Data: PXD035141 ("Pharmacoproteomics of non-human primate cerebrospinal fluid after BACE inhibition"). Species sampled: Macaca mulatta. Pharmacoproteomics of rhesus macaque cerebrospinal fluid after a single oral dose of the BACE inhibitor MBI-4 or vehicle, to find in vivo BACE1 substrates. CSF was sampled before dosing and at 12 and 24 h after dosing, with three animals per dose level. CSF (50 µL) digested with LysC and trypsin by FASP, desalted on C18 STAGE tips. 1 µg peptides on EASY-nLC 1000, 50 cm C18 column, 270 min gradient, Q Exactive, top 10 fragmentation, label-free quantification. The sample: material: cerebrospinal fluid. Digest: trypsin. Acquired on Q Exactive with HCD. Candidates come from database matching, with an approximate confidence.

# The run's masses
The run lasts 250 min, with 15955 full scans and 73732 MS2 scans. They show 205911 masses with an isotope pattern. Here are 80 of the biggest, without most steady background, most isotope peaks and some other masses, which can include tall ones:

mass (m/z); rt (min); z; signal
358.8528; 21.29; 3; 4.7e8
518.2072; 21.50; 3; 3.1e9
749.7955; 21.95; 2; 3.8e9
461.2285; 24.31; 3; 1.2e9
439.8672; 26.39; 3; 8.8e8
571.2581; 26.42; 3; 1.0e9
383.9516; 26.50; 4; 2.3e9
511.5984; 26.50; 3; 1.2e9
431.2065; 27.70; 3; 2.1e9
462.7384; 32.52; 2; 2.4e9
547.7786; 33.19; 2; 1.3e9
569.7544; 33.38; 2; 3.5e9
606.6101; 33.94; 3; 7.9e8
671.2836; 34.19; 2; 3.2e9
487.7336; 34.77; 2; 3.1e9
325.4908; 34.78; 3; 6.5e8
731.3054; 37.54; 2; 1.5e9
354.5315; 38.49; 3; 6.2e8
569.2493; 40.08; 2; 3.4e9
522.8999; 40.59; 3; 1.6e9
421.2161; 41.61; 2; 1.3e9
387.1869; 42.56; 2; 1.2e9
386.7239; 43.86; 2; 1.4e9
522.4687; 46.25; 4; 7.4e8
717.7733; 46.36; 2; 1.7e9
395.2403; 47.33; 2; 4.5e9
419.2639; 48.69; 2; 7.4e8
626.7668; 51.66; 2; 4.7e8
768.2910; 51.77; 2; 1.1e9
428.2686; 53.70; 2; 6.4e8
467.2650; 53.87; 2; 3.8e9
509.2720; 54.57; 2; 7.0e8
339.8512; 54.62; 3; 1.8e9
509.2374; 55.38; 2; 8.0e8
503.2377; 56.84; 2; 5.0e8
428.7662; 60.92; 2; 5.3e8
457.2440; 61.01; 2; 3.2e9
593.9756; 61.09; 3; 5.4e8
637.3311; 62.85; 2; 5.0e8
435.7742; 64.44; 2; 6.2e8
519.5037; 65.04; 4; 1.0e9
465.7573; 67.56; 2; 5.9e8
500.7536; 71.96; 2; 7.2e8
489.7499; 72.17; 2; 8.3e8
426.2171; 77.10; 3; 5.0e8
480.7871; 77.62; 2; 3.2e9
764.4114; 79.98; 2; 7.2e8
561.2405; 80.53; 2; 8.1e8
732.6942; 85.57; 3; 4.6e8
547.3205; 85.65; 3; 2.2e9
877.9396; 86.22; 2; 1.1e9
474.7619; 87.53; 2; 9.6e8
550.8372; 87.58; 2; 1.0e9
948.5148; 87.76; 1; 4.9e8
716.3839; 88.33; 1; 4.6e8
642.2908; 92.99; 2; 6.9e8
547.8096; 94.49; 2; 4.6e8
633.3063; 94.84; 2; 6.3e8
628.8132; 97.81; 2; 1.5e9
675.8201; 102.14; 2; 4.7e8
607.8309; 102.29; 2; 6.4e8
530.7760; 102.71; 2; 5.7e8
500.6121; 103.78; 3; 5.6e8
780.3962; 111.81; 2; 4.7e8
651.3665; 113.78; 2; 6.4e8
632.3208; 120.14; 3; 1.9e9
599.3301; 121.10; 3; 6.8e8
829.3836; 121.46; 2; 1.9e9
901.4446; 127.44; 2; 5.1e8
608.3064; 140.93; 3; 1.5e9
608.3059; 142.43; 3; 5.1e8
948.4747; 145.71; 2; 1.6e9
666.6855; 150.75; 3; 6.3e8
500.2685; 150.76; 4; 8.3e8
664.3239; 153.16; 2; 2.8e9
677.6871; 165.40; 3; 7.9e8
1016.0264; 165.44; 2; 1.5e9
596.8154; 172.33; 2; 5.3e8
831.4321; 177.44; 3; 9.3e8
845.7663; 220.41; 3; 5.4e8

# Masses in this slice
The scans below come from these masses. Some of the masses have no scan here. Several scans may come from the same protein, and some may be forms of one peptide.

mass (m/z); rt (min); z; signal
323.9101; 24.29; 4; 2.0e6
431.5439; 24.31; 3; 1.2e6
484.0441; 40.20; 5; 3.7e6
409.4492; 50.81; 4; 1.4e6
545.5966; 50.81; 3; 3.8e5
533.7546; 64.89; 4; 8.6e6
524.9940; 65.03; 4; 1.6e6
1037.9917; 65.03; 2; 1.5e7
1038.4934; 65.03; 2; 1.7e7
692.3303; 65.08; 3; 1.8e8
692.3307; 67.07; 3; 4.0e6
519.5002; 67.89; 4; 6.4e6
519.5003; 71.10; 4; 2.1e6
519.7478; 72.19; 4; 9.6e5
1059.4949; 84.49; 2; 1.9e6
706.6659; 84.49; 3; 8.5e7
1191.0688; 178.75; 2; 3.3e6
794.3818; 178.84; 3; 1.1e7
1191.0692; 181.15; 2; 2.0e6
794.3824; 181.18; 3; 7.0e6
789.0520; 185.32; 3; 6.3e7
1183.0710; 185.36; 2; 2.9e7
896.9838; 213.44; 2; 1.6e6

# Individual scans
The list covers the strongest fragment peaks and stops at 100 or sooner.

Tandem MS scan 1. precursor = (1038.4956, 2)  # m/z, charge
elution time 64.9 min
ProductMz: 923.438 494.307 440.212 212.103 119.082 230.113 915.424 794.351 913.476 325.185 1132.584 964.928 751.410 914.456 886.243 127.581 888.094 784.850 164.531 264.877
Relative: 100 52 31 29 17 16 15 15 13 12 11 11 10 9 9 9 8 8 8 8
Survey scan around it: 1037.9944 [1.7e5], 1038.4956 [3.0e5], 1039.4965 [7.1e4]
Putative peptide: TQPNLDNC[Carbamidomethyl]PFHEQPHLK isolated at M+1
Conf.: 90%
Source protein: Cystatin-C (CST3, O19092)
Fragment annotation:
b2-H2O: 212.103
b2: 230.113
int(PNL): 325.185
int(PNLD): 440.212
y4: 494.307
y6: 751.410
y15++: 923.438
b16++: 964.928
y9: 1132.584

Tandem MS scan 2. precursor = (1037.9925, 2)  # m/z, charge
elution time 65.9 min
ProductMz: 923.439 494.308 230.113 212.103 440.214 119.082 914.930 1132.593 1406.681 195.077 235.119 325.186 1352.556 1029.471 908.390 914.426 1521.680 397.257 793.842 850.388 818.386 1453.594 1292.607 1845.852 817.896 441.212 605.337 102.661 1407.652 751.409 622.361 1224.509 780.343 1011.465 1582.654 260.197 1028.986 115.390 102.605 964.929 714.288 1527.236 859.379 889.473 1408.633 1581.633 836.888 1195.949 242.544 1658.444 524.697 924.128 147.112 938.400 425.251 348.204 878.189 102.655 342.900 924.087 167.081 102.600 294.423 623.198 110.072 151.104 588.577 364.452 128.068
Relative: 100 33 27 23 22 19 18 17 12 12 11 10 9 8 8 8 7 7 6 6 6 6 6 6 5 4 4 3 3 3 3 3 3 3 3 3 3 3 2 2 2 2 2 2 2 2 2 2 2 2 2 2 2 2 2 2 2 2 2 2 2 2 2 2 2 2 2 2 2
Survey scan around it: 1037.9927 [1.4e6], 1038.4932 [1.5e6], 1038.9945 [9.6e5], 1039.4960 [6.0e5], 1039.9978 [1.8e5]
Putative peptide: TQPNLDNC[Carbamidomethyl]PFHEQPHLK
Conf.: 99%
Source protein: Cystatin-C (CST3, O19092)
Fragment annotation:
imm. H: 110.072
y1: 147.112
b2-H2O: 212.103
b2: 230.113
int(PH): 235.119
y2: 260.197
int(PNL): 325.186
int(PHL): 348.204
y3: 397.257
int(PNLD): 440.214
b4: 441.212
y4: 494.308
y5-NH3: 605.337
y5: 622.361
int(PNLDNC[Carbamidomethyl]): 714.288
y6: 751.409
y13++: 817.896
b15++: 908.390
y15-H2O++: 914.426
y15-NH3++: 914.930
y15++: 923.439
b16++: 964.929
parent-H2O++: 1028.986
parent-NH3++: 1029.471
y9: 1132.593
y10: 1292.607
y11: 1406.681
b12: 1453.594
y12: 1521.680
y15: 1845.852

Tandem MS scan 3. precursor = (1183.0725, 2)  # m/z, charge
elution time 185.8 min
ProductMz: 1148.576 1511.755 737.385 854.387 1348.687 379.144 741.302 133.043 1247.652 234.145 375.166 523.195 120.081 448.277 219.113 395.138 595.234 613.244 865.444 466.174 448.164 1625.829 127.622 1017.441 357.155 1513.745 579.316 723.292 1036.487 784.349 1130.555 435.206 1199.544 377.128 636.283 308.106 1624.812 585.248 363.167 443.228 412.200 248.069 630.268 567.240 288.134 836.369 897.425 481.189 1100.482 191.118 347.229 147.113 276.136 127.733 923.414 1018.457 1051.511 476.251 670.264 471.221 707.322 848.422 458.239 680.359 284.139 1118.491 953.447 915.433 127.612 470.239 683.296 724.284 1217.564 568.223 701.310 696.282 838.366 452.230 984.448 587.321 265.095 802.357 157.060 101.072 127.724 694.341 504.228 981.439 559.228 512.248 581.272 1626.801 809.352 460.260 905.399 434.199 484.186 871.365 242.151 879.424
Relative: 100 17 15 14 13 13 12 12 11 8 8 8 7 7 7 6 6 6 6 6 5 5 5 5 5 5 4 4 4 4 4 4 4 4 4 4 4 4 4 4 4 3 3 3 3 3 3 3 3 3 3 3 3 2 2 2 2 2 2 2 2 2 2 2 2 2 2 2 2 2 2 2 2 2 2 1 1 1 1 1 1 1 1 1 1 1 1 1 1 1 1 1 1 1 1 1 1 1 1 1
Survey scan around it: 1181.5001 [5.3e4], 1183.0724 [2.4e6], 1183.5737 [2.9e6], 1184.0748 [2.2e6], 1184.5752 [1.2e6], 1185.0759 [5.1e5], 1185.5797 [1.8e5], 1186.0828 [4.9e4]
Putative peptide: AFC[Carbamidomethyl]SFQIYTVPWQGTMTLSK
Conf.: 99%
Source protein: Cystatin-C (CST3, O19092)
Fragment annotation:
imm. Q: 101.072
imm. F: 120.081
imm. C(cam): 133.043
y1: 147.113
a2: 191.118
b2: 219.113
y2: 234.145
int(QI): 242.151
int(C[Carbamidomethyl]S): 248.069
int(FQ): 276.136
int(PW): 284.139
int(FC[Carbamidomethyl]): 308.106
y3: 347.229
int(SFQ): 363.167
int(FC[Carbamidomethyl]S-H2O): 377.128
b3: 379.144
int(FC[Carbamidomethyl]S): 395.138
int(PWQ): 412.200
b4-H2O: 448.164
y4: 448.277
b4: 466.174
int(SFQI): 476.251
int(C[Carbamidomethyl]SFQ): 523.195
y5: 579.316
a5: 585.248
b5-H2O: 595.234
b5: 613.244
y6: 680.359
int(PWQGTM): 701.310
b6-H2O: 723.292
y7: 737.385
b6: 741.302
b7-H2O: 836.369
y8-NH3: 848.422
b7: 854.387
y8: 865.444
b8: 1017.441
b9-H2O: 1100.482
b9: 1118.491
y10-H2O: 1130.555
y10: 1148.576
b10-H2O: 1199.544
b10: 1217.564
y11: 1247.652
y12: 1348.687
y13: 1511.755

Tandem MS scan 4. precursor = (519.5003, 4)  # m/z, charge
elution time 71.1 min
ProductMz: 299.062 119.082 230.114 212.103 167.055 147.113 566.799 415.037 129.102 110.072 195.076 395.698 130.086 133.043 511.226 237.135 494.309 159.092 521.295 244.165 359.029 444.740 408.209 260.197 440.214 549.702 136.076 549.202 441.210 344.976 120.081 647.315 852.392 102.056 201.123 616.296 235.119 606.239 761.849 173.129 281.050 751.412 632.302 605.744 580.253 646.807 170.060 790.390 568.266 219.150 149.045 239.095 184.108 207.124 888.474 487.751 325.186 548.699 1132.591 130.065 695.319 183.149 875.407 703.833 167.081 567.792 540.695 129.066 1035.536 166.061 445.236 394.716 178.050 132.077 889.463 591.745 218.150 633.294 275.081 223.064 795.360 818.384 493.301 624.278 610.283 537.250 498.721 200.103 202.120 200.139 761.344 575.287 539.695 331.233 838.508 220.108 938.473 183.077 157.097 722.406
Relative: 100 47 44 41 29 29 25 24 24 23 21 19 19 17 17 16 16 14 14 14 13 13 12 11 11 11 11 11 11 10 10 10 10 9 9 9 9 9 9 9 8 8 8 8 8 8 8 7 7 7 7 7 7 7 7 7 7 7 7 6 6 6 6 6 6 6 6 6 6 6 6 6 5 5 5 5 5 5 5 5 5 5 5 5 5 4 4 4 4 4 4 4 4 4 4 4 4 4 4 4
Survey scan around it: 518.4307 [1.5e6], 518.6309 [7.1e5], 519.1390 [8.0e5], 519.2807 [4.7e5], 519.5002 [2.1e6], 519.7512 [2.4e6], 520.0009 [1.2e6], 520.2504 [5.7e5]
Same neutral mass as scan 2, at another charge, but 5 min later. Recurring here: that scan's b2, b4, y1, y2, y4, y6 and y9.
Putative peptide: TQPNLDNC[Carbamidomethyl]PFHEQPHLK
Conf.: 99%
Source protein: Cystatin-C (CST3, O19092)
Fragment annotation:
imm. E: 102.056
imm. H: 110.072
imm. F: 120.081
y1-H2O: 129.102
y1-NH3: 130.086
imm. C(cam): 133.043
y1: 147.113
a2: 202.120
b2-H2O: 212.103
b2: 230.114
y2: 260.197
int(PNL): 325.186
int(PNLD): 440.214
b4: 441.210
y7++: 444.740
y4: 494.309
y9++: 566.799
y10++: 646.807
y10++ iso1: 647.315
y11-NH3++: 695.319
y11++: 703.833
y6: 751.412
y12++: 761.344
y7: 888.474
y8: 1035.536
y9: 1132.591

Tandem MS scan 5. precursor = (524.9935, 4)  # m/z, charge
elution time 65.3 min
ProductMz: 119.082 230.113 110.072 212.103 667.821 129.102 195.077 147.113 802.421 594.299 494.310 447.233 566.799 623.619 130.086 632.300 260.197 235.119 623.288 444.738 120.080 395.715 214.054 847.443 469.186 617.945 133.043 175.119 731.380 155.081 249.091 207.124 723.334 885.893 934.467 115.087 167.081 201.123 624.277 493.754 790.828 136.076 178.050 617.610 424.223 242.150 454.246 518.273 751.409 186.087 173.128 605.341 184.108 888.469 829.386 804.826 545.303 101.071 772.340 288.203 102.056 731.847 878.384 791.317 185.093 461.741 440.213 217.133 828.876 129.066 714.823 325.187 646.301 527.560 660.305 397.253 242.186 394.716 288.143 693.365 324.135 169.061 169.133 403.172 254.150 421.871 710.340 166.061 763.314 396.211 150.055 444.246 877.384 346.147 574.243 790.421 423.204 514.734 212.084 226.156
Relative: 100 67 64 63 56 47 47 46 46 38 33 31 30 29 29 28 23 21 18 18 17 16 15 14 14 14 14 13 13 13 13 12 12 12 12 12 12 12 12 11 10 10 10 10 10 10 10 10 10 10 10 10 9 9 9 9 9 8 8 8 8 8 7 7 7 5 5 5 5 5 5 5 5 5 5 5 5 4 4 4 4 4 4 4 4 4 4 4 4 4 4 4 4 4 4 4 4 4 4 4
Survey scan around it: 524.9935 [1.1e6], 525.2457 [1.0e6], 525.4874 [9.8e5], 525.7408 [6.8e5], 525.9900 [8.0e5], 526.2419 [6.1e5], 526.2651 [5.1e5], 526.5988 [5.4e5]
Against scan 4, the neutral mass is about 21.97 Da heavier. The peaks in common include scan 4's b2, y1, y2, y4, y6, y7, y7++ and y9++. Shifted by that mass, divided by the ion's charge: scan 4's y12++ to 772.340.
Putative peptide: TQPNLDNC[Carbamidomethyl]PFHEQPHLK with a sodium ion in place of a proton (+21.982 Da); the site is not settled
Conf.: 90%
Source protein: Cystatin-C (CST3, O19092)
Fragment annotation:
imm. Q: 101.071
imm. E: 102.056
imm. H: 110.072
imm. F: 120.080
y1-H2O: 129.102
y1-NH3: 130.086
imm. C(cam): 133.043
y1: 147.113
b2-H2O: 212.103
b2: 230.113
y2-H2O: 242.186
y2: 260.197
int(PNL): 325.187
y3: 397.253
y7++: 444.738
y4: 494.310
y8++: 518.273
y9++: 566.799
y5-NH3: 605.341
y15+++: 623.288
y15+++ iso1: 623.619
y6: 751.409
y12++: 772.340
y13++: 828.876
y14-NH3++: 877.384
y7: 888.469

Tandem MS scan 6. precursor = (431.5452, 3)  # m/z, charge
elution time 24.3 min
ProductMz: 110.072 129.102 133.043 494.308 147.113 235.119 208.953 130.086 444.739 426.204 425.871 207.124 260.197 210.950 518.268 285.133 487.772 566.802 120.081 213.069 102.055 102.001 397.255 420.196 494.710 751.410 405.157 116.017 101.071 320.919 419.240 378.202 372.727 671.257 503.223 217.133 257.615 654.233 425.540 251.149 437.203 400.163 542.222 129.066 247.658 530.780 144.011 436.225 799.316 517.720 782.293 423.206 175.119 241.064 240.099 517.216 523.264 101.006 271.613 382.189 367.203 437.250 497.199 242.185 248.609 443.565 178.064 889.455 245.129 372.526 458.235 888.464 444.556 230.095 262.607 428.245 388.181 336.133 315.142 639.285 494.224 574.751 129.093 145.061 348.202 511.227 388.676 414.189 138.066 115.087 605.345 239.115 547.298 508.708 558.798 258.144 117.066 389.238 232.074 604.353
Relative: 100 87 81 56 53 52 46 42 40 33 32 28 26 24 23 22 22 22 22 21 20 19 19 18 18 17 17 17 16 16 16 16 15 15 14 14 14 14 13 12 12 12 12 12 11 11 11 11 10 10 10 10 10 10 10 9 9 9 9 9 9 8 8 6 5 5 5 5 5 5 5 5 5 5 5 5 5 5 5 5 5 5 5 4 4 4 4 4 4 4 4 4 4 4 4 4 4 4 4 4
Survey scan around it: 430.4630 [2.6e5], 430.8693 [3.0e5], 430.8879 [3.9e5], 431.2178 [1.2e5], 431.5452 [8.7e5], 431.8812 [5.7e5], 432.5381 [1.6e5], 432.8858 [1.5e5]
Against scan 2, the neutral mass is about 782.36 Da lighter. Recurring here: scan 2's y1, y2, y3, y4 and y6. Shifted by that mass, divided by the ion's charge: that scan's b15++ to 517.216 (b8++ here).
Putative peptide: C[Carbamidomethyl]PFHEQPHLK
Conf.: 99%
Source protein: Cystatin-C (CST3, O19092)
Fragment annotation:
imm. Q: 101.071
imm. E: 102.055
imm. H: 110.072
imm. F: 120.081
y1-H2O: 129.102
y1-NH3: 130.086
a1: 133.043
y1: 147.113
int(PH-CO): 207.124
int(PF-CO): 217.133
a2: 230.095
int(PH): 235.119
y2-H2O: 242.185
int(PF): 245.129
y4++: 247.658
int(HL): 251.149
y2: 260.197
b4-H2O++: 262.607
b4++: 271.613
int(FH): 285.133
b5++: 336.133
int(PHL): 348.202
y6-H2O++: 367.203
y9+++: 378.202
int(PFH): 382.189
y3: 397.255
b6++: 400.163
b3: 405.157
parent-H2O+++: 425.540
parent-NH3+++: 425.871
parent-NH3+++ iso1: 426.204
y7-NH3++: 436.225
y7++: 444.739
y4: 494.308
b8-NH3++: 508.708
int(PFHE): 511.227
b8++: 517.216
b8++ iso1: 517.720
y8++: 518.268
b4: 542.222
y9++: 566.802
y5-NH3: 605.345
int(PFHEQ): 639.285
b5: 671.257
y6: 751.410
b6-NH3: 782.293
b6: 799.316
y7: 888.464

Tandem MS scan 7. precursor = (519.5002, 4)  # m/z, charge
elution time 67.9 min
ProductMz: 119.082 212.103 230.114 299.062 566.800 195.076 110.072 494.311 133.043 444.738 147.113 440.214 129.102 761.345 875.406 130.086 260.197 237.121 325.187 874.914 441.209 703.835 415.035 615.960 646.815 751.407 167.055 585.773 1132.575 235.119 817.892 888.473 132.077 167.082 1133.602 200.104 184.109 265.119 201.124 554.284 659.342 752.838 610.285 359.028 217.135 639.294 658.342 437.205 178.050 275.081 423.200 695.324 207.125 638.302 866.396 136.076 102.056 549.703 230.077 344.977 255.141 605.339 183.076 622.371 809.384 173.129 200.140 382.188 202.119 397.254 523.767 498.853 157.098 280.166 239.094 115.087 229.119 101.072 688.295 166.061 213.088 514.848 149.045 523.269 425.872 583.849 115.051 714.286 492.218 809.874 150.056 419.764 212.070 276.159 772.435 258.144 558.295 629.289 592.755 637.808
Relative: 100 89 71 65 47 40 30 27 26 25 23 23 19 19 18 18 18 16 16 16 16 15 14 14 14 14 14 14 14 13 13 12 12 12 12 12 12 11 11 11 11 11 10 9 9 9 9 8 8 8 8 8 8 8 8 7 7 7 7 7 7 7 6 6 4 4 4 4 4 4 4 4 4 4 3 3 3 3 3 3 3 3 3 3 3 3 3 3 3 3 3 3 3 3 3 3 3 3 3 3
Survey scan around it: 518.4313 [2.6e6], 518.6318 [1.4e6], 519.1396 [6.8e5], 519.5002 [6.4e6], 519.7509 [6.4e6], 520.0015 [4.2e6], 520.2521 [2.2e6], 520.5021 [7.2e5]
Same precursor as scan 4, but 3 min earlier. Shared peaks include that scan's y6, y7, y7++, y9, y9++, y10++, y11++ and y12++.
Putative peptide: TQPNLDNC[Carbamidomethyl]PFHEQPHLK
Conf.: 99%
Source protein: Cystatin-C (CST3, O19092)
Fragment annotation:
imm. Q: 101.072
imm. E: 102.056
imm. H: 110.072
y1-H2O: 129.102
y1-NH3: 130.086
imm. C(cam): 133.043
y1: 147.113
int(LD-CO): 201.124
a2: 202.119
int(PH-CO): 207.125
b2-H2O: 212.103
b2-NH3: 213.088
int(LD): 229.119
int(DN): 230.077
b2: 230.114
int(PH): 235.119
y2: 260.197
int(NC[Carbamidomethyl]): 275.081
int(PNL): 325.187
int(PFH): 382.188
y3: 397.254
b4-H2O: 423.200
int(PNLD): 440.214
b4: 441.209
y7++: 444.738
int(HEQP): 492.218
y4: 494.311
y9++: 566.800
y5-NH3: 605.339
y15+++: 615.960
y5: 622.371
y10-H2O++: 637.808
y10-NH3++: 638.302
y10++: 646.815
y11-NH3++: 695.324
y11++: 703.835
int(PNLDNC[Carbamidomethyl]): 714.286
y6: 751.407
y12-NH3++: 752.838
y12++: 761.345
y13-NH3++: 809.384
y13++: 817.892
y14-NH3++: 866.396
y14++: 874.914
y7: 888.473
y9: 1132.575

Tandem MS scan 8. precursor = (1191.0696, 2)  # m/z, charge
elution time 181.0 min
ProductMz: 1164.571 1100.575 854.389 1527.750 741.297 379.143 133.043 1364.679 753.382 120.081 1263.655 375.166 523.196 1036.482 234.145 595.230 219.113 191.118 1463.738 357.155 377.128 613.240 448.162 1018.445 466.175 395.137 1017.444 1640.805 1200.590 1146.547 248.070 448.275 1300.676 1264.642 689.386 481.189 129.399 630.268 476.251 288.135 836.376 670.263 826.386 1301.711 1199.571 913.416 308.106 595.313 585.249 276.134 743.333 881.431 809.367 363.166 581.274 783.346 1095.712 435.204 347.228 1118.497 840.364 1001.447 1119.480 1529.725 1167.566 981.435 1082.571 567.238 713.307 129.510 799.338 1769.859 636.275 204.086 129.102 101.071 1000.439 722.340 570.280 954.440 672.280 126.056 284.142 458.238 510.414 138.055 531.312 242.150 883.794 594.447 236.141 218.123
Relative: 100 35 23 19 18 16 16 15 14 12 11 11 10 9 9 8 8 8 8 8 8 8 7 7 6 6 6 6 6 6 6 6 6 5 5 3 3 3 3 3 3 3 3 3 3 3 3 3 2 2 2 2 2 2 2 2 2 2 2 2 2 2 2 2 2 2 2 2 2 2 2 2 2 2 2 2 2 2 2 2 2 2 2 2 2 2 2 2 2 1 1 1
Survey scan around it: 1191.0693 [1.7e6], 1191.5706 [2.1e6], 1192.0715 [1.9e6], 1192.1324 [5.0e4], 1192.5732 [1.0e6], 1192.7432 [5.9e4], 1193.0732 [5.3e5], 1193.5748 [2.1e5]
Relative to scan 3, the neutral mass is about 15.99 Da heavier. The peaks in common include that scan's b5, b6, b7, b8, b9, y2, y3 and y4. Moved by the same mass: scan 3's y5 to 595.313, y7 to 753.382, y8 to 881.431, y10 to 1164.571, y11 to 1263.655.
Putative peptide: AFC[Carbamidomethyl]SFQIYTVPWQGTM[Oxidation]TLSK
Conf.: 99%
Source protein: Cystatin-C (CST3, O19092)
Fragment annotation:
imm. Q: 101.071
imm. F: 120.081
y1-H2O: 129.102
imm. C(cam): 133.043
a2: 191.118
b2: 219.113
y2: 234.145
int(QI): 242.150
int(C[Carbamidomethyl]S): 248.070
int(FQ): 276.134
int(PW): 284.142
int(FC[Carbamidomethyl]): 308.106
y3: 347.228
int(SFQ): 363.166
int(FC[Carbamidomethyl]S-H2O): 377.128
b3: 379.143
int(FC[Carbamidomethyl]S): 395.137
b4-H2O: 448.162
y4: 448.275
b4: 466.175
int(SFQI): 476.251
int(C[Carbamidomethyl]SFQ): 523.196
y5-CH4SO: 531.312
a5: 585.249
b5-H2O: 595.230
y5: 595.313
b5: 613.240
y7-CH4SO: 689.386
a6: 713.307
b6: 741.297
y7: 753.382
a7: 826.386
b7-H2O: 836.376
b7: 854.389
y8: 881.431
b8: 1017.444
b8 iso1: 1018.445
y10-CH4SO: 1100.575
b9: 1118.497
y10-H2O: 1146.547
y10: 1164.571
b10-H2O: 1199.571
y11: 1263.655
y12: 1364.679
y13: 1527.750

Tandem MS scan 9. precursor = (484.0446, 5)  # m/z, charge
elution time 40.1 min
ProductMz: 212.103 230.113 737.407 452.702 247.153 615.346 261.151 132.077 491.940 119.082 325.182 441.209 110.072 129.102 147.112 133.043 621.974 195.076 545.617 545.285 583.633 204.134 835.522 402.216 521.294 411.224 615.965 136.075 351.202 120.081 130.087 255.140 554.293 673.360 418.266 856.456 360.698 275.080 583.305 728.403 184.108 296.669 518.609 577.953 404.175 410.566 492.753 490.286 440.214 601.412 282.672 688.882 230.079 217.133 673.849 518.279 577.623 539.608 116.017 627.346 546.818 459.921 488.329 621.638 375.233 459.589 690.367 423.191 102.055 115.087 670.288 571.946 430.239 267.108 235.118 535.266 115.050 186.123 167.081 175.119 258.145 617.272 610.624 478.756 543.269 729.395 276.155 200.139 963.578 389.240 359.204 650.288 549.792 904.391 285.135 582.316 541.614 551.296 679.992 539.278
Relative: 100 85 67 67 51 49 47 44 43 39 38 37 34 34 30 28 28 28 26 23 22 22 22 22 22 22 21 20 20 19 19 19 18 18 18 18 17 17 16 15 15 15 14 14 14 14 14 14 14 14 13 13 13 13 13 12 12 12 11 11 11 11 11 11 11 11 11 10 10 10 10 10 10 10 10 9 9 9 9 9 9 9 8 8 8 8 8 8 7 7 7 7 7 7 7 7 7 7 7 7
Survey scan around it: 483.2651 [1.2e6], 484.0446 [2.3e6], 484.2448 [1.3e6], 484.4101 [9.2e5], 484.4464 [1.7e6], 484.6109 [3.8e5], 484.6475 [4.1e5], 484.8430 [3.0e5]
Relative to scan 4, this peptide measures about 341.21 Da heavier. Shared peaks include that scan's b2, b4 and y1. Moved by the same mass, divided by the ion's charge: that scan's y2 to 601.412 (y4 here), y4 to 835.522 (y6 here), y7++ to 615.346 (y9++ here), y9++ to 737.407 (y11++ here).
Putative peptide: TQPNLDNC[Carbamidomethyl]PFHEQPHLK[Carbamidomethyl]RK
Conf.: 70%
Source protein: Cystatin-C (CST3, O19092), if the peptide is right
Fragment annotation:
imm. E: 102.055
imm. H: 110.072
imm. F: 120.081
y1-H2O: 129.102
y1-NH3: 130.087
imm. C(cam): 133.043
y1: 147.112
b2-H2O: 212.103
b2: 230.113
y9+++: 410.566
y6++: 418.266
int(PNLD): 440.214
b4: 441.209
y10+++: 459.589
y10+++ iso1: 459.921
y3: 488.329
y11+++: 491.940
y12+++: 545.285
y12+++ iso1: 545.617
y8++: 546.818
b5: 554.293
y4: 601.412
y9++: 615.346
y14+++: 621.638
y10++: 688.882
y11-H2O++: 728.403
y11++: 737.407
y6: 835.522
y7: 963.578

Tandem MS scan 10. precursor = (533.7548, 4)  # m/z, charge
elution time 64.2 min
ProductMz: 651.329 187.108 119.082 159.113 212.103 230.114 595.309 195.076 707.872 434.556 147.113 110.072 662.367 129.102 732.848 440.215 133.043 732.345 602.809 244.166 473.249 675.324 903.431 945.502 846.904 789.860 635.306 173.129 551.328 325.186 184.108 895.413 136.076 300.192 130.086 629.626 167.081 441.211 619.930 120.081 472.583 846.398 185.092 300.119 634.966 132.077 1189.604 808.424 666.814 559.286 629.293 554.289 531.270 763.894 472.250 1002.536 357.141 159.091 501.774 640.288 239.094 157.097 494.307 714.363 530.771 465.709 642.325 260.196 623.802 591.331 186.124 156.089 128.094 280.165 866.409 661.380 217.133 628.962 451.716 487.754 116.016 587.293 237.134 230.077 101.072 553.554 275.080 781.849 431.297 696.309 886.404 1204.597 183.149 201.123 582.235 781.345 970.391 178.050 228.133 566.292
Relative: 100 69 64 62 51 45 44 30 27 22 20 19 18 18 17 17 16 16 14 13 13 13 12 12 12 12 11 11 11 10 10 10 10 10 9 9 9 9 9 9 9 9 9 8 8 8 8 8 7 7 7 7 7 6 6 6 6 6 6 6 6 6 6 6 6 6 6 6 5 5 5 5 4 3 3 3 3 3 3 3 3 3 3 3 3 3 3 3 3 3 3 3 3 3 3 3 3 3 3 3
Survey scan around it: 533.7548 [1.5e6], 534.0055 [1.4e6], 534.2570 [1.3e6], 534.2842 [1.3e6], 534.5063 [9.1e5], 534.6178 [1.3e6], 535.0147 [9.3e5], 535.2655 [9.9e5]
Compared with scan 4, the neutral mass is about 57.02 Da heavier. Recurring here: that scan's b2, b4, y1 and y2. Shifted by that mass, divided by the ion's charge: that scan's y4 to 551.328, y6 to 808.424, y7 to 945.502, y7++ to 473.249, y9 to 1189.604.
Putative peptide: TQPNLDNC[Carbamidomethyl]PFHEQPH[Carbamidomethyl]LK
Conf.: 70%
Source protein: Cystatin-C (CST3, O19092), if the peptide is right
Fragment annotation:
imm. Q: 101.072
imm. H: 110.072
imm. F: 120.081
y1-H2O: 129.102
y1-NH3: 130.086
imm. C(cam): 133.043
y1: 147.113
b2-H2O: 212.103
b2: 230.114
y2: 260.196
int(PNL): 325.186
int(PNLD): 440.215
b4: 441.211
y7++: 473.249
y4: 551.328
b5: 554.289
y9++: 595.309
y15+++: 634.966
y15+++ iso1: 635.306
y5-NH3: 662.367
y10-NH3++: 666.814
y10++: 675.324
y11++: 732.345
y11++ iso1: 732.848
y12-NH3++: 781.345
y12-NH3++ iso1: 781.849
y12++: 789.860
y6: 808.424
y13++: 846.398
y13++ iso1: 846.904
y14++: 903.431
y7: 945.502
y9: 1189.604

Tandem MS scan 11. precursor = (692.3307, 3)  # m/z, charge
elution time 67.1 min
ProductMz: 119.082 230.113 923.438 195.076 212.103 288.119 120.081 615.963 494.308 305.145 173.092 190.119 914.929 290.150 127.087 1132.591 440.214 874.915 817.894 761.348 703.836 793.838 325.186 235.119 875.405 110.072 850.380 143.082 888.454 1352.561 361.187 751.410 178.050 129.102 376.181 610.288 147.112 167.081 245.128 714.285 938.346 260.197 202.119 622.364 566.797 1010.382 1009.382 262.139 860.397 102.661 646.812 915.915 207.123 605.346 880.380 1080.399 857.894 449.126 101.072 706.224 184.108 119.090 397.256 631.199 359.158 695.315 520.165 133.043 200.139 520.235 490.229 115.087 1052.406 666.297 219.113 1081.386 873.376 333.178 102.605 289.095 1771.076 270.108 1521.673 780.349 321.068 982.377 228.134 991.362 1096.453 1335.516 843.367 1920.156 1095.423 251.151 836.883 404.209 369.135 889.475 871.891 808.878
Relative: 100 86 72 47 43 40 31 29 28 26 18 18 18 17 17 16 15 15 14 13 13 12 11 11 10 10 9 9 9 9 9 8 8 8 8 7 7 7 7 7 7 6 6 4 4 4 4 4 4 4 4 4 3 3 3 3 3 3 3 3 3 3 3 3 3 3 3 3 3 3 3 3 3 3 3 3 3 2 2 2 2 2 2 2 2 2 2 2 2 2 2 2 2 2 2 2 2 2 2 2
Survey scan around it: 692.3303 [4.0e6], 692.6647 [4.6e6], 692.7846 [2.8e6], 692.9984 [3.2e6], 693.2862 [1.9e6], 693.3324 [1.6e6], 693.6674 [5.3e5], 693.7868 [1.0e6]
The same neutral mass as scan 2, at another charge. The peaks in common include scan 2's y2, y3, y4, y5, y6, y9, y13++ and y15++.
Putative peptide: TQPNLDNC[Carbamidomethyl]PFHEQPHLK
Conf.: 99%
Source protein: Cystatin-C (CST3, O19092)
Fragment annotation:
imm. Q: 101.072
imm. H: 110.072
imm. F: 120.081
y1-H2O: 129.102
imm. C(cam): 133.043
y1: 147.112
int(NL-CO): 200.139
a2: 202.119
int(PH-CO): 207.123
b2-H2O: 212.103
int(NL): 228.134
b2: 230.113
int(PH): 235.119
int(PF): 245.128
int(HL): 251.151
y2: 260.197
int(PNL): 325.186
y3: 397.256
int(PNLD): 440.214
y4: 494.308
y9++: 566.797
y5-NH3: 605.346
y15+++: 615.963
y5: 622.364
y10++: 646.812
y11-NH3++: 695.315
y11++: 703.836
int(PNLDNC[Carbamidomethyl]): 714.285
y6: 751.410
y12++: 761.348
y13-H2O++: 808.878
y13++: 817.894
y14++: 874.915
y15-NH3++: 914.929
y15++: 923.438
y9: 1132.591

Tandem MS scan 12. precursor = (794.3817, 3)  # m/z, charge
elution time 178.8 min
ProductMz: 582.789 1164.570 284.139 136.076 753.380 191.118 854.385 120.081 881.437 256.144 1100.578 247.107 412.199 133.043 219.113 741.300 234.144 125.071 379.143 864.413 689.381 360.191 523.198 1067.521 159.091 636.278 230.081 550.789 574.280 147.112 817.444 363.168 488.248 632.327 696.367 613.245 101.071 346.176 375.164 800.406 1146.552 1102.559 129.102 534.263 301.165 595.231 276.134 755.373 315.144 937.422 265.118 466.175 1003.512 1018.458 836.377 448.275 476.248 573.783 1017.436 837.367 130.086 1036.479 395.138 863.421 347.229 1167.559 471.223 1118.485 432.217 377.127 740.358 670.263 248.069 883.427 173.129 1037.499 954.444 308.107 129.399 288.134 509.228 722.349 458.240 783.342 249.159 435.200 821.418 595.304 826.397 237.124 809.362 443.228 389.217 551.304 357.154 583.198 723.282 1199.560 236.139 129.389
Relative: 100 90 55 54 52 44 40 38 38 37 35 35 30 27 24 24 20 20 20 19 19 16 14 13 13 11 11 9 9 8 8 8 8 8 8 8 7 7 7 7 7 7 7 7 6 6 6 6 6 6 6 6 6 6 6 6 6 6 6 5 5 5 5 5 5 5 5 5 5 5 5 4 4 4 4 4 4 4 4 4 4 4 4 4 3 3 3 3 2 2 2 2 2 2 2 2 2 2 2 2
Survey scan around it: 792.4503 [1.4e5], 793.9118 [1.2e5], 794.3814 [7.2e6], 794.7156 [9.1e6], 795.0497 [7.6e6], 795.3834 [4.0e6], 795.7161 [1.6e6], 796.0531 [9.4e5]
Same neutral mass as scan 8, in a different charge state, but 2 min earlier. Shared peaks include scan 8's b7, b9, y2, y3, y4, y7, y8 and y10.
Putative peptide: AFC[Carbamidomethyl]SFQIYTVPWQGTM[Oxidation]TLSK
Conf.: 99%
Source protein: Cystatin-C (CST3, O19092)
Fragment annotation:
imm. Q: 101.071
imm. F: 120.081
y1-H2O: 129.102
y1-NH3: 130.086
imm. C(cam): 133.043
imm. Y: 136.076
y1: 147.112
imm. W: 159.091
a2: 191.118
b2: 219.113
y2: 234.144
int(YT-CO): 237.124
int(YT-H2O): 247.107
int(C[Carbamidomethyl]S): 248.069
int(PW-CO): 256.144
int(YT): 265.118
int(FQ): 276.134
int(PW): 284.139
int(FC[Carbamidomethyl]): 308.107
int(WQ): 315.144
y3: 347.229
int(SFQ): 363.168
int(FC[Carbamidomethyl]S-H2O): 377.127
b3: 379.143
int(FQI): 389.217
int(FC[Carbamidomethyl]S): 395.138
int(PWQ): 412.199
y8-H2O++: 432.217
y4: 448.275
b4: 466.175
int(SFQI): 476.248
int(C[Carbamidomethyl]SFQ): 523.198
y9++: 534.263
y10-CH4SO++: 550.789
y10-H2O++: 573.783
y10-NH3++: 574.280
y10++: 582.789
b5-H2O: 595.231
b5: 613.245
y11++: 632.327
y7-CH4SO: 689.381
b6-H2O: 723.282
b6: 741.300
y7: 753.380
y13-H2O++: 755.373
y8-CH4SO: 817.444
b7-H2O: 836.377
b7-NH3: 837.367
b7: 854.385
y8-H2O: 863.421
y8-NH3: 864.413
y8: 881.437
y9-CH4SO: 1003.512
y9: 1067.521
y10-CH4SO: 1100.578
b9: 1118.485
y10-H2O: 1146.552
y10: 1164.570
b10-H2O: 1199.560

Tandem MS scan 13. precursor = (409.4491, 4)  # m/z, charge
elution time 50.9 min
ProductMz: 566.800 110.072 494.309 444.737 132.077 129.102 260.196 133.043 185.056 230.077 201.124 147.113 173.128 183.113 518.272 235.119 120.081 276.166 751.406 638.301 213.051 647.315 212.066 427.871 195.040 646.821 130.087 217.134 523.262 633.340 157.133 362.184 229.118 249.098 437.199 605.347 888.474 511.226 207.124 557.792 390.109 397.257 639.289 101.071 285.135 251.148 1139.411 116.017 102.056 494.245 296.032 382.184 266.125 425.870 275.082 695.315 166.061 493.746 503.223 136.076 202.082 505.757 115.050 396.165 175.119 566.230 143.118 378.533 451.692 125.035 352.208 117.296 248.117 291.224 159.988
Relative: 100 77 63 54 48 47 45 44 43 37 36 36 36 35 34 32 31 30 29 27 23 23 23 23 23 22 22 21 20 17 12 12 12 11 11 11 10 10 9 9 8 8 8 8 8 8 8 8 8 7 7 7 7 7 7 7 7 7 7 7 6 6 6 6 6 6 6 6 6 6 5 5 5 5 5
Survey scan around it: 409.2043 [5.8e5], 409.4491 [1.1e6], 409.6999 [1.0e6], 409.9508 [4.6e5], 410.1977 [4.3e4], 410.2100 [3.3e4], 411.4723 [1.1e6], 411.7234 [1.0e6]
Relative to scan 6, the neutral mass is about 342.15 Da heavier. Recurring here: scan 6's y2, y3, y4, y6, y7, y7++, y8++ and y9++.
Putative peptide: LDNC[Carbamidomethyl]PFHEQPHLK
Conf.: 99%
Source protein: Cystatin-C (CST3, O19092)
Fragment annotation:
imm. Q: 101.071
imm. E: 102.056
imm. H: 110.072
imm. F: 120.081
y1-H2O: 129.102
y1-NH3: 130.087
imm. C(cam): 133.043
y1: 147.113
a2: 201.124
int(DN-CO): 202.082
int(PH-CO): 207.124
b2: 229.118
int(DN): 230.077
int(PH): 235.119
int(HL): 251.148
y2: 260.196
int(NC[Carbamidomethyl]): 275.082
int(FH): 285.135
int(PFH): 382.184
int(DNC[Carbamidomethyl]): 390.109
y3: 397.257
y7++: 444.737
y4: 494.309
int(PFHE): 511.226
y8++: 518.272
y9-H2O++: 557.792
y9++: 566.800
y5-NH3: 605.347
y10-NH3++: 638.301
int(PFHEQ): 639.289
y10++: 646.821
y11-NH3++: 695.315
y6: 751.406
y7: 888.474

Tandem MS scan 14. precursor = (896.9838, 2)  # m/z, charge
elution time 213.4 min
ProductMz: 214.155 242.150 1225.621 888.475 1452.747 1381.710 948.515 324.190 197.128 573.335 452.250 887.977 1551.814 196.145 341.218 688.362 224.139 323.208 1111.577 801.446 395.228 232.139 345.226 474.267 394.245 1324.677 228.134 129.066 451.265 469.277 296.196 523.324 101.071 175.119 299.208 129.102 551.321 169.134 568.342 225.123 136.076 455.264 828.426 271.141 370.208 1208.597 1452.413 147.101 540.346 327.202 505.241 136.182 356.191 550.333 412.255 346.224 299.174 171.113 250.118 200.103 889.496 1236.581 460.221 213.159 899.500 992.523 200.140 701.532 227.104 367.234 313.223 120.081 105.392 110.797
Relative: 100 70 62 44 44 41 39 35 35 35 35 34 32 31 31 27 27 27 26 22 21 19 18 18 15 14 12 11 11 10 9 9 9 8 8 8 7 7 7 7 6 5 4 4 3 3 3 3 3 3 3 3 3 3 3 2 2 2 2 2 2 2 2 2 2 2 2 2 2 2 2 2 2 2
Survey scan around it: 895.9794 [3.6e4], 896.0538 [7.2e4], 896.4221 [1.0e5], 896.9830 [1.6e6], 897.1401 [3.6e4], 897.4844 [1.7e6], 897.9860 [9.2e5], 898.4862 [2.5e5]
Putative peptide: QIVAGVNYFLDVELGR
Conf.: 99%
Source protein: Cystatin-C (CST3, O19092)
Fragment annotation:
a1: 101.071
imm. F: 120.081
int(AG): 129.066
imm. Y: 136.076
int(VA): 171.113
y1: 175.119
int(IV): 213.159
a2: 214.155
b2-H2O: 224.139
b2-NH3: 225.123
int(VAG): 228.134
y2: 232.139
b2: 242.150
int(GVN): 271.141
a3: 313.223
b3-H2O: 323.208
b3-NH3: 324.190
int(VAGV): 327.202
b3: 341.218
y3: 345.226
b4-H2O: 394.245
b4-NH3: 395.228
b4: 412.255
b5-H2O: 451.265
b5-NH3: 452.250
b5: 469.277
y4: 474.267
b6-H2O: 550.333
b6-NH3: 551.321
b6: 568.342
y5: 573.335
y6: 688.362
y7: 801.446
b8-NH3: 828.426
parent-H2O++: 887.977
parent-NH3++: 888.475
y8: 948.515
b9: 992.523
y9: 1111.577
y10-NH3: 1208.597
y10: 1225.621
y11: 1324.677
y12: 1381.710
y13: 1452.747
y14: 1551.814

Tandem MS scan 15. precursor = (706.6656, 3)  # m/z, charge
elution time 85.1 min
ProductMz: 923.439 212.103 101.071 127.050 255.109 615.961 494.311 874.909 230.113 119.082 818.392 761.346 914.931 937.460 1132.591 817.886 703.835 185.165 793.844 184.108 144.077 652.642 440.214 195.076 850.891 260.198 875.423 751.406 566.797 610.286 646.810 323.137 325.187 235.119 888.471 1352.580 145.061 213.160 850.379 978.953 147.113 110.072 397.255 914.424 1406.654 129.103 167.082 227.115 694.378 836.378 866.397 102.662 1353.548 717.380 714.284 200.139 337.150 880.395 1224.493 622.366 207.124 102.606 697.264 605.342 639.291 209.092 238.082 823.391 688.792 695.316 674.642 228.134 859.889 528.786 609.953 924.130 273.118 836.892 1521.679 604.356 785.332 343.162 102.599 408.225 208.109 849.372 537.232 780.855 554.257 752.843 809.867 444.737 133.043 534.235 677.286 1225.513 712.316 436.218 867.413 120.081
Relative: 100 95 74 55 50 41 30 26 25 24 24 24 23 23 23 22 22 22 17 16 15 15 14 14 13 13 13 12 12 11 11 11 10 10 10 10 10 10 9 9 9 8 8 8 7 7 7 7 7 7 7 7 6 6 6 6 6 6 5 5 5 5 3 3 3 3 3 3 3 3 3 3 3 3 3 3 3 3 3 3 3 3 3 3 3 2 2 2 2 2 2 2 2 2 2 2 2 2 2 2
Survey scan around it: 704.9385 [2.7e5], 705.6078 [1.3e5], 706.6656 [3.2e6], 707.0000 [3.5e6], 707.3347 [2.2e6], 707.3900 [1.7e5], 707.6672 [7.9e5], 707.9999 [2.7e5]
Against scan 4, the neutral mass is about 43.00 Da heavier. Recurring here: scan 4's y6, y7, y7++, y9, y9++, y10++, y11++ and y12++. Shifted by that mass: scan 4's b2 to 273.118.
Putative peptide: [Carbamyl]-TQPNLDNC[Carbamidomethyl]PFHEQPHLK
Conf.: 90%
Source protein: Cystatin-C (CST3, O19092)
Fragment annotation:
imm. Q: 101.071
imm. H: 110.072
imm. F: 120.081
y1-H2O: 129.103
imm. C(cam): 133.043
b1: 145.061
y1: 147.113
b2-H2O: 255.109
y2: 260.198
b2: 273.118
int(PNL): 325.187
int(NLD): 343.162
y3: 397.255
y7-NH3++: 436.218
int(PNLD): 440.214
y7++: 444.737
y4: 494.311
int(PNLDN): 554.257
y9++: 566.797
y5-NH3: 605.342
y15+++: 615.961
y5: 622.366
int(PFHEQ): 639.291
y10++: 646.810
y11-NH3++: 695.316
y11++: 703.835
b6: 712.316
int(PNLDNC[Carbamidomethyl]): 714.284
y6: 751.406
y12-NH3++: 752.843
y12++: 761.346
y13++: 817.886
y13++ iso1: 818.392
y14-NH3++: 866.397
y14++: 874.909
y7: 888.471
y15-H2O++: 914.424
y15-NH3++: 914.931
y15++: 923.439
y16-NH3++: 978.953
y9: 1132.591
y11: 1406.654
y12: 1521.679

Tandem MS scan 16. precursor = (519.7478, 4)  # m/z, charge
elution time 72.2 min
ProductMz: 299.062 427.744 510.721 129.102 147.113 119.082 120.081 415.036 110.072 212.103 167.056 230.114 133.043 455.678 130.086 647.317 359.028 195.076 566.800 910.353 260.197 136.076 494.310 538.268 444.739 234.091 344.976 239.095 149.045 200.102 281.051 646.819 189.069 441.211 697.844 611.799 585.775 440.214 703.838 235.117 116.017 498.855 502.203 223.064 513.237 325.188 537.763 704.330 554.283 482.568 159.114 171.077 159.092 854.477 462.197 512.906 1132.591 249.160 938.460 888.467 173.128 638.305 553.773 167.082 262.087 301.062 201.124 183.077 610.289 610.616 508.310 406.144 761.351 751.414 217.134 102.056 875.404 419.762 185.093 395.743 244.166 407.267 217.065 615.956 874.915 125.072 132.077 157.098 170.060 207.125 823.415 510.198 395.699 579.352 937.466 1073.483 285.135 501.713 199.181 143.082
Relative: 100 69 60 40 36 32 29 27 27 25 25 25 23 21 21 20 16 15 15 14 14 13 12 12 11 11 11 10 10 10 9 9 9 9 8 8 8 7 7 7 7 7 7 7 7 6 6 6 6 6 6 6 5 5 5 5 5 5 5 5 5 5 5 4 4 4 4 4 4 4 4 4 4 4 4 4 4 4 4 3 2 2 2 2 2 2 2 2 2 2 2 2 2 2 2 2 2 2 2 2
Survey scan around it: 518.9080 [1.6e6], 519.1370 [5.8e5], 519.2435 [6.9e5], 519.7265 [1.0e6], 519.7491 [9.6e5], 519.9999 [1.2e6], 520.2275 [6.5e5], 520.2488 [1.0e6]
Putative peptide: TQPNLDNC[Carbamidomethyl]PFHEQPHLK isolated at M+1
Conf.: 80%
Close rivals: TQPN[Deamidated]LDNC[Carbamidomethyl]PFHEQPHLK 5%
Source protein: Cystatin-C (CST3, O19092)
Fragment annotation (first sequence):
imm. E: 102.056
imm. H: 110.072
imm. F: 120.081
y1-H2O: 129.102
y1-NH3: 130.086
imm. C(cam): 133.043
y1: 147.113
b2-H2O: 212.103
b2: 230.114
y2: 260.197
int(PNL): 325.188
int(PNLD): 440.214
b4: 441.211
y7++: 444.739
y4: 494.310
y9++: 566.800
y10-NH3++: 638.305
y10++: 646.819
y10++ iso1: 647.317
y11++: 703.838
y6: 751.414
y12++: 761.351
y14++: 874.915
y7: 888.467
y9: 1132.591

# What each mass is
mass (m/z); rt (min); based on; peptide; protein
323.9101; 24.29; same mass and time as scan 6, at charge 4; C[Carbamidomethyl]PFHEQPHLK; CST3
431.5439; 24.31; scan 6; C[Carbamidomethyl]PFHEQPHLK; CST3
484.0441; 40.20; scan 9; TQPNLDNC[Carbamidomethyl]PFHEQPHLK[Carbamidomethyl]RK (uncertain); CST3, if the peptide is right
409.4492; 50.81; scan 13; LDNC[Carbamidomethyl]PFHEQPHLK; CST3
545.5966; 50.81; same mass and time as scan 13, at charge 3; LDNC[Carbamidomethyl]PFHEQPHLK; CST3
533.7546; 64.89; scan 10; TQPNLDNC[Carbamidomethyl]PFHEQPH[Carbamidomethyl]LK (uncertain); CST3, if the peptide is right
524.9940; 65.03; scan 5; TQPNLDNC[Carbamidomethyl]PFHEQPHLK with a sodium ion in place of a proton (+21.982 Da) (unlocalised); CST3
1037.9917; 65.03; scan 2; TQPNLDNC[Carbamidomethyl]PFHEQPHLK; CST3
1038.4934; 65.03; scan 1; TQPNLDNC[Carbamidomethyl]PFHEQPHLK isolated at M+1; CST3
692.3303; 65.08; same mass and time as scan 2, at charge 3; TQPNLDNC[Carbamidomethyl]PFHEQPHLK; CST3
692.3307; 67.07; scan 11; TQPNLDNC[Carbamidomethyl]PFHEQPHLK; CST3
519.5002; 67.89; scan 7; TQPNLDNC[Carbamidomethyl]PFHEQPHLK; CST3
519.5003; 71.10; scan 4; TQPNLDNC[Carbamidomethyl]PFHEQPHLK; CST3
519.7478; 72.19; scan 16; TQPNLDNC[Carbamidomethyl]PFHEQPHLK isolated at M+1 (modification uncertain); CST3
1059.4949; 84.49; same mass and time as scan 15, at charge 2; [Carbamyl]-TQPNLDNC[Carbamidomethyl]PFHEQPHLK; CST3
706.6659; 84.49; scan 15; [Carbamyl]-TQPNLDNC[Carbamidomethyl]PFHEQPHLK; CST3
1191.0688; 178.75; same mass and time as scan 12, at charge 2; AFC[Carbamidomethyl]SFQIYTVPWQGTM[Oxidation]TLSK; CST3
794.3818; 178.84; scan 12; AFC[Carbamidomethyl]SFQIYTVPWQGTM[Oxidation]TLSK; CST3
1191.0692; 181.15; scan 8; AFC[Carbamidomethyl]SFQIYTVPWQGTM[Oxidation]TLSK; CST3
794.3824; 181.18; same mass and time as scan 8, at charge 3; AFC[Carbamidomethyl]SFQIYTVPWQGTM[Oxidation]TLSK; CST3
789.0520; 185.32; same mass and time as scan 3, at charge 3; AFC[Carbamidomethyl]SFQIYTVPWQGTMTLSK; CST3
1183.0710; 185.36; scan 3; AFC[Carbamidomethyl]SFQIYTVPWQGTMTLSK; CST3
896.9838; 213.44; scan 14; QIVAGVNYFLDVELGR; CST3

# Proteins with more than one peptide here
- Scans 1, 2, 3, 4, 5, 6, 7, 8, 11, 12, 13, 14, 15 and 16: 5 peptides of Cystatin-C (CST3, O19092). These scans cover residues 81-96, 102-118 and 121-140 of its 146 residues. Scans 9 and 10 may belong here too.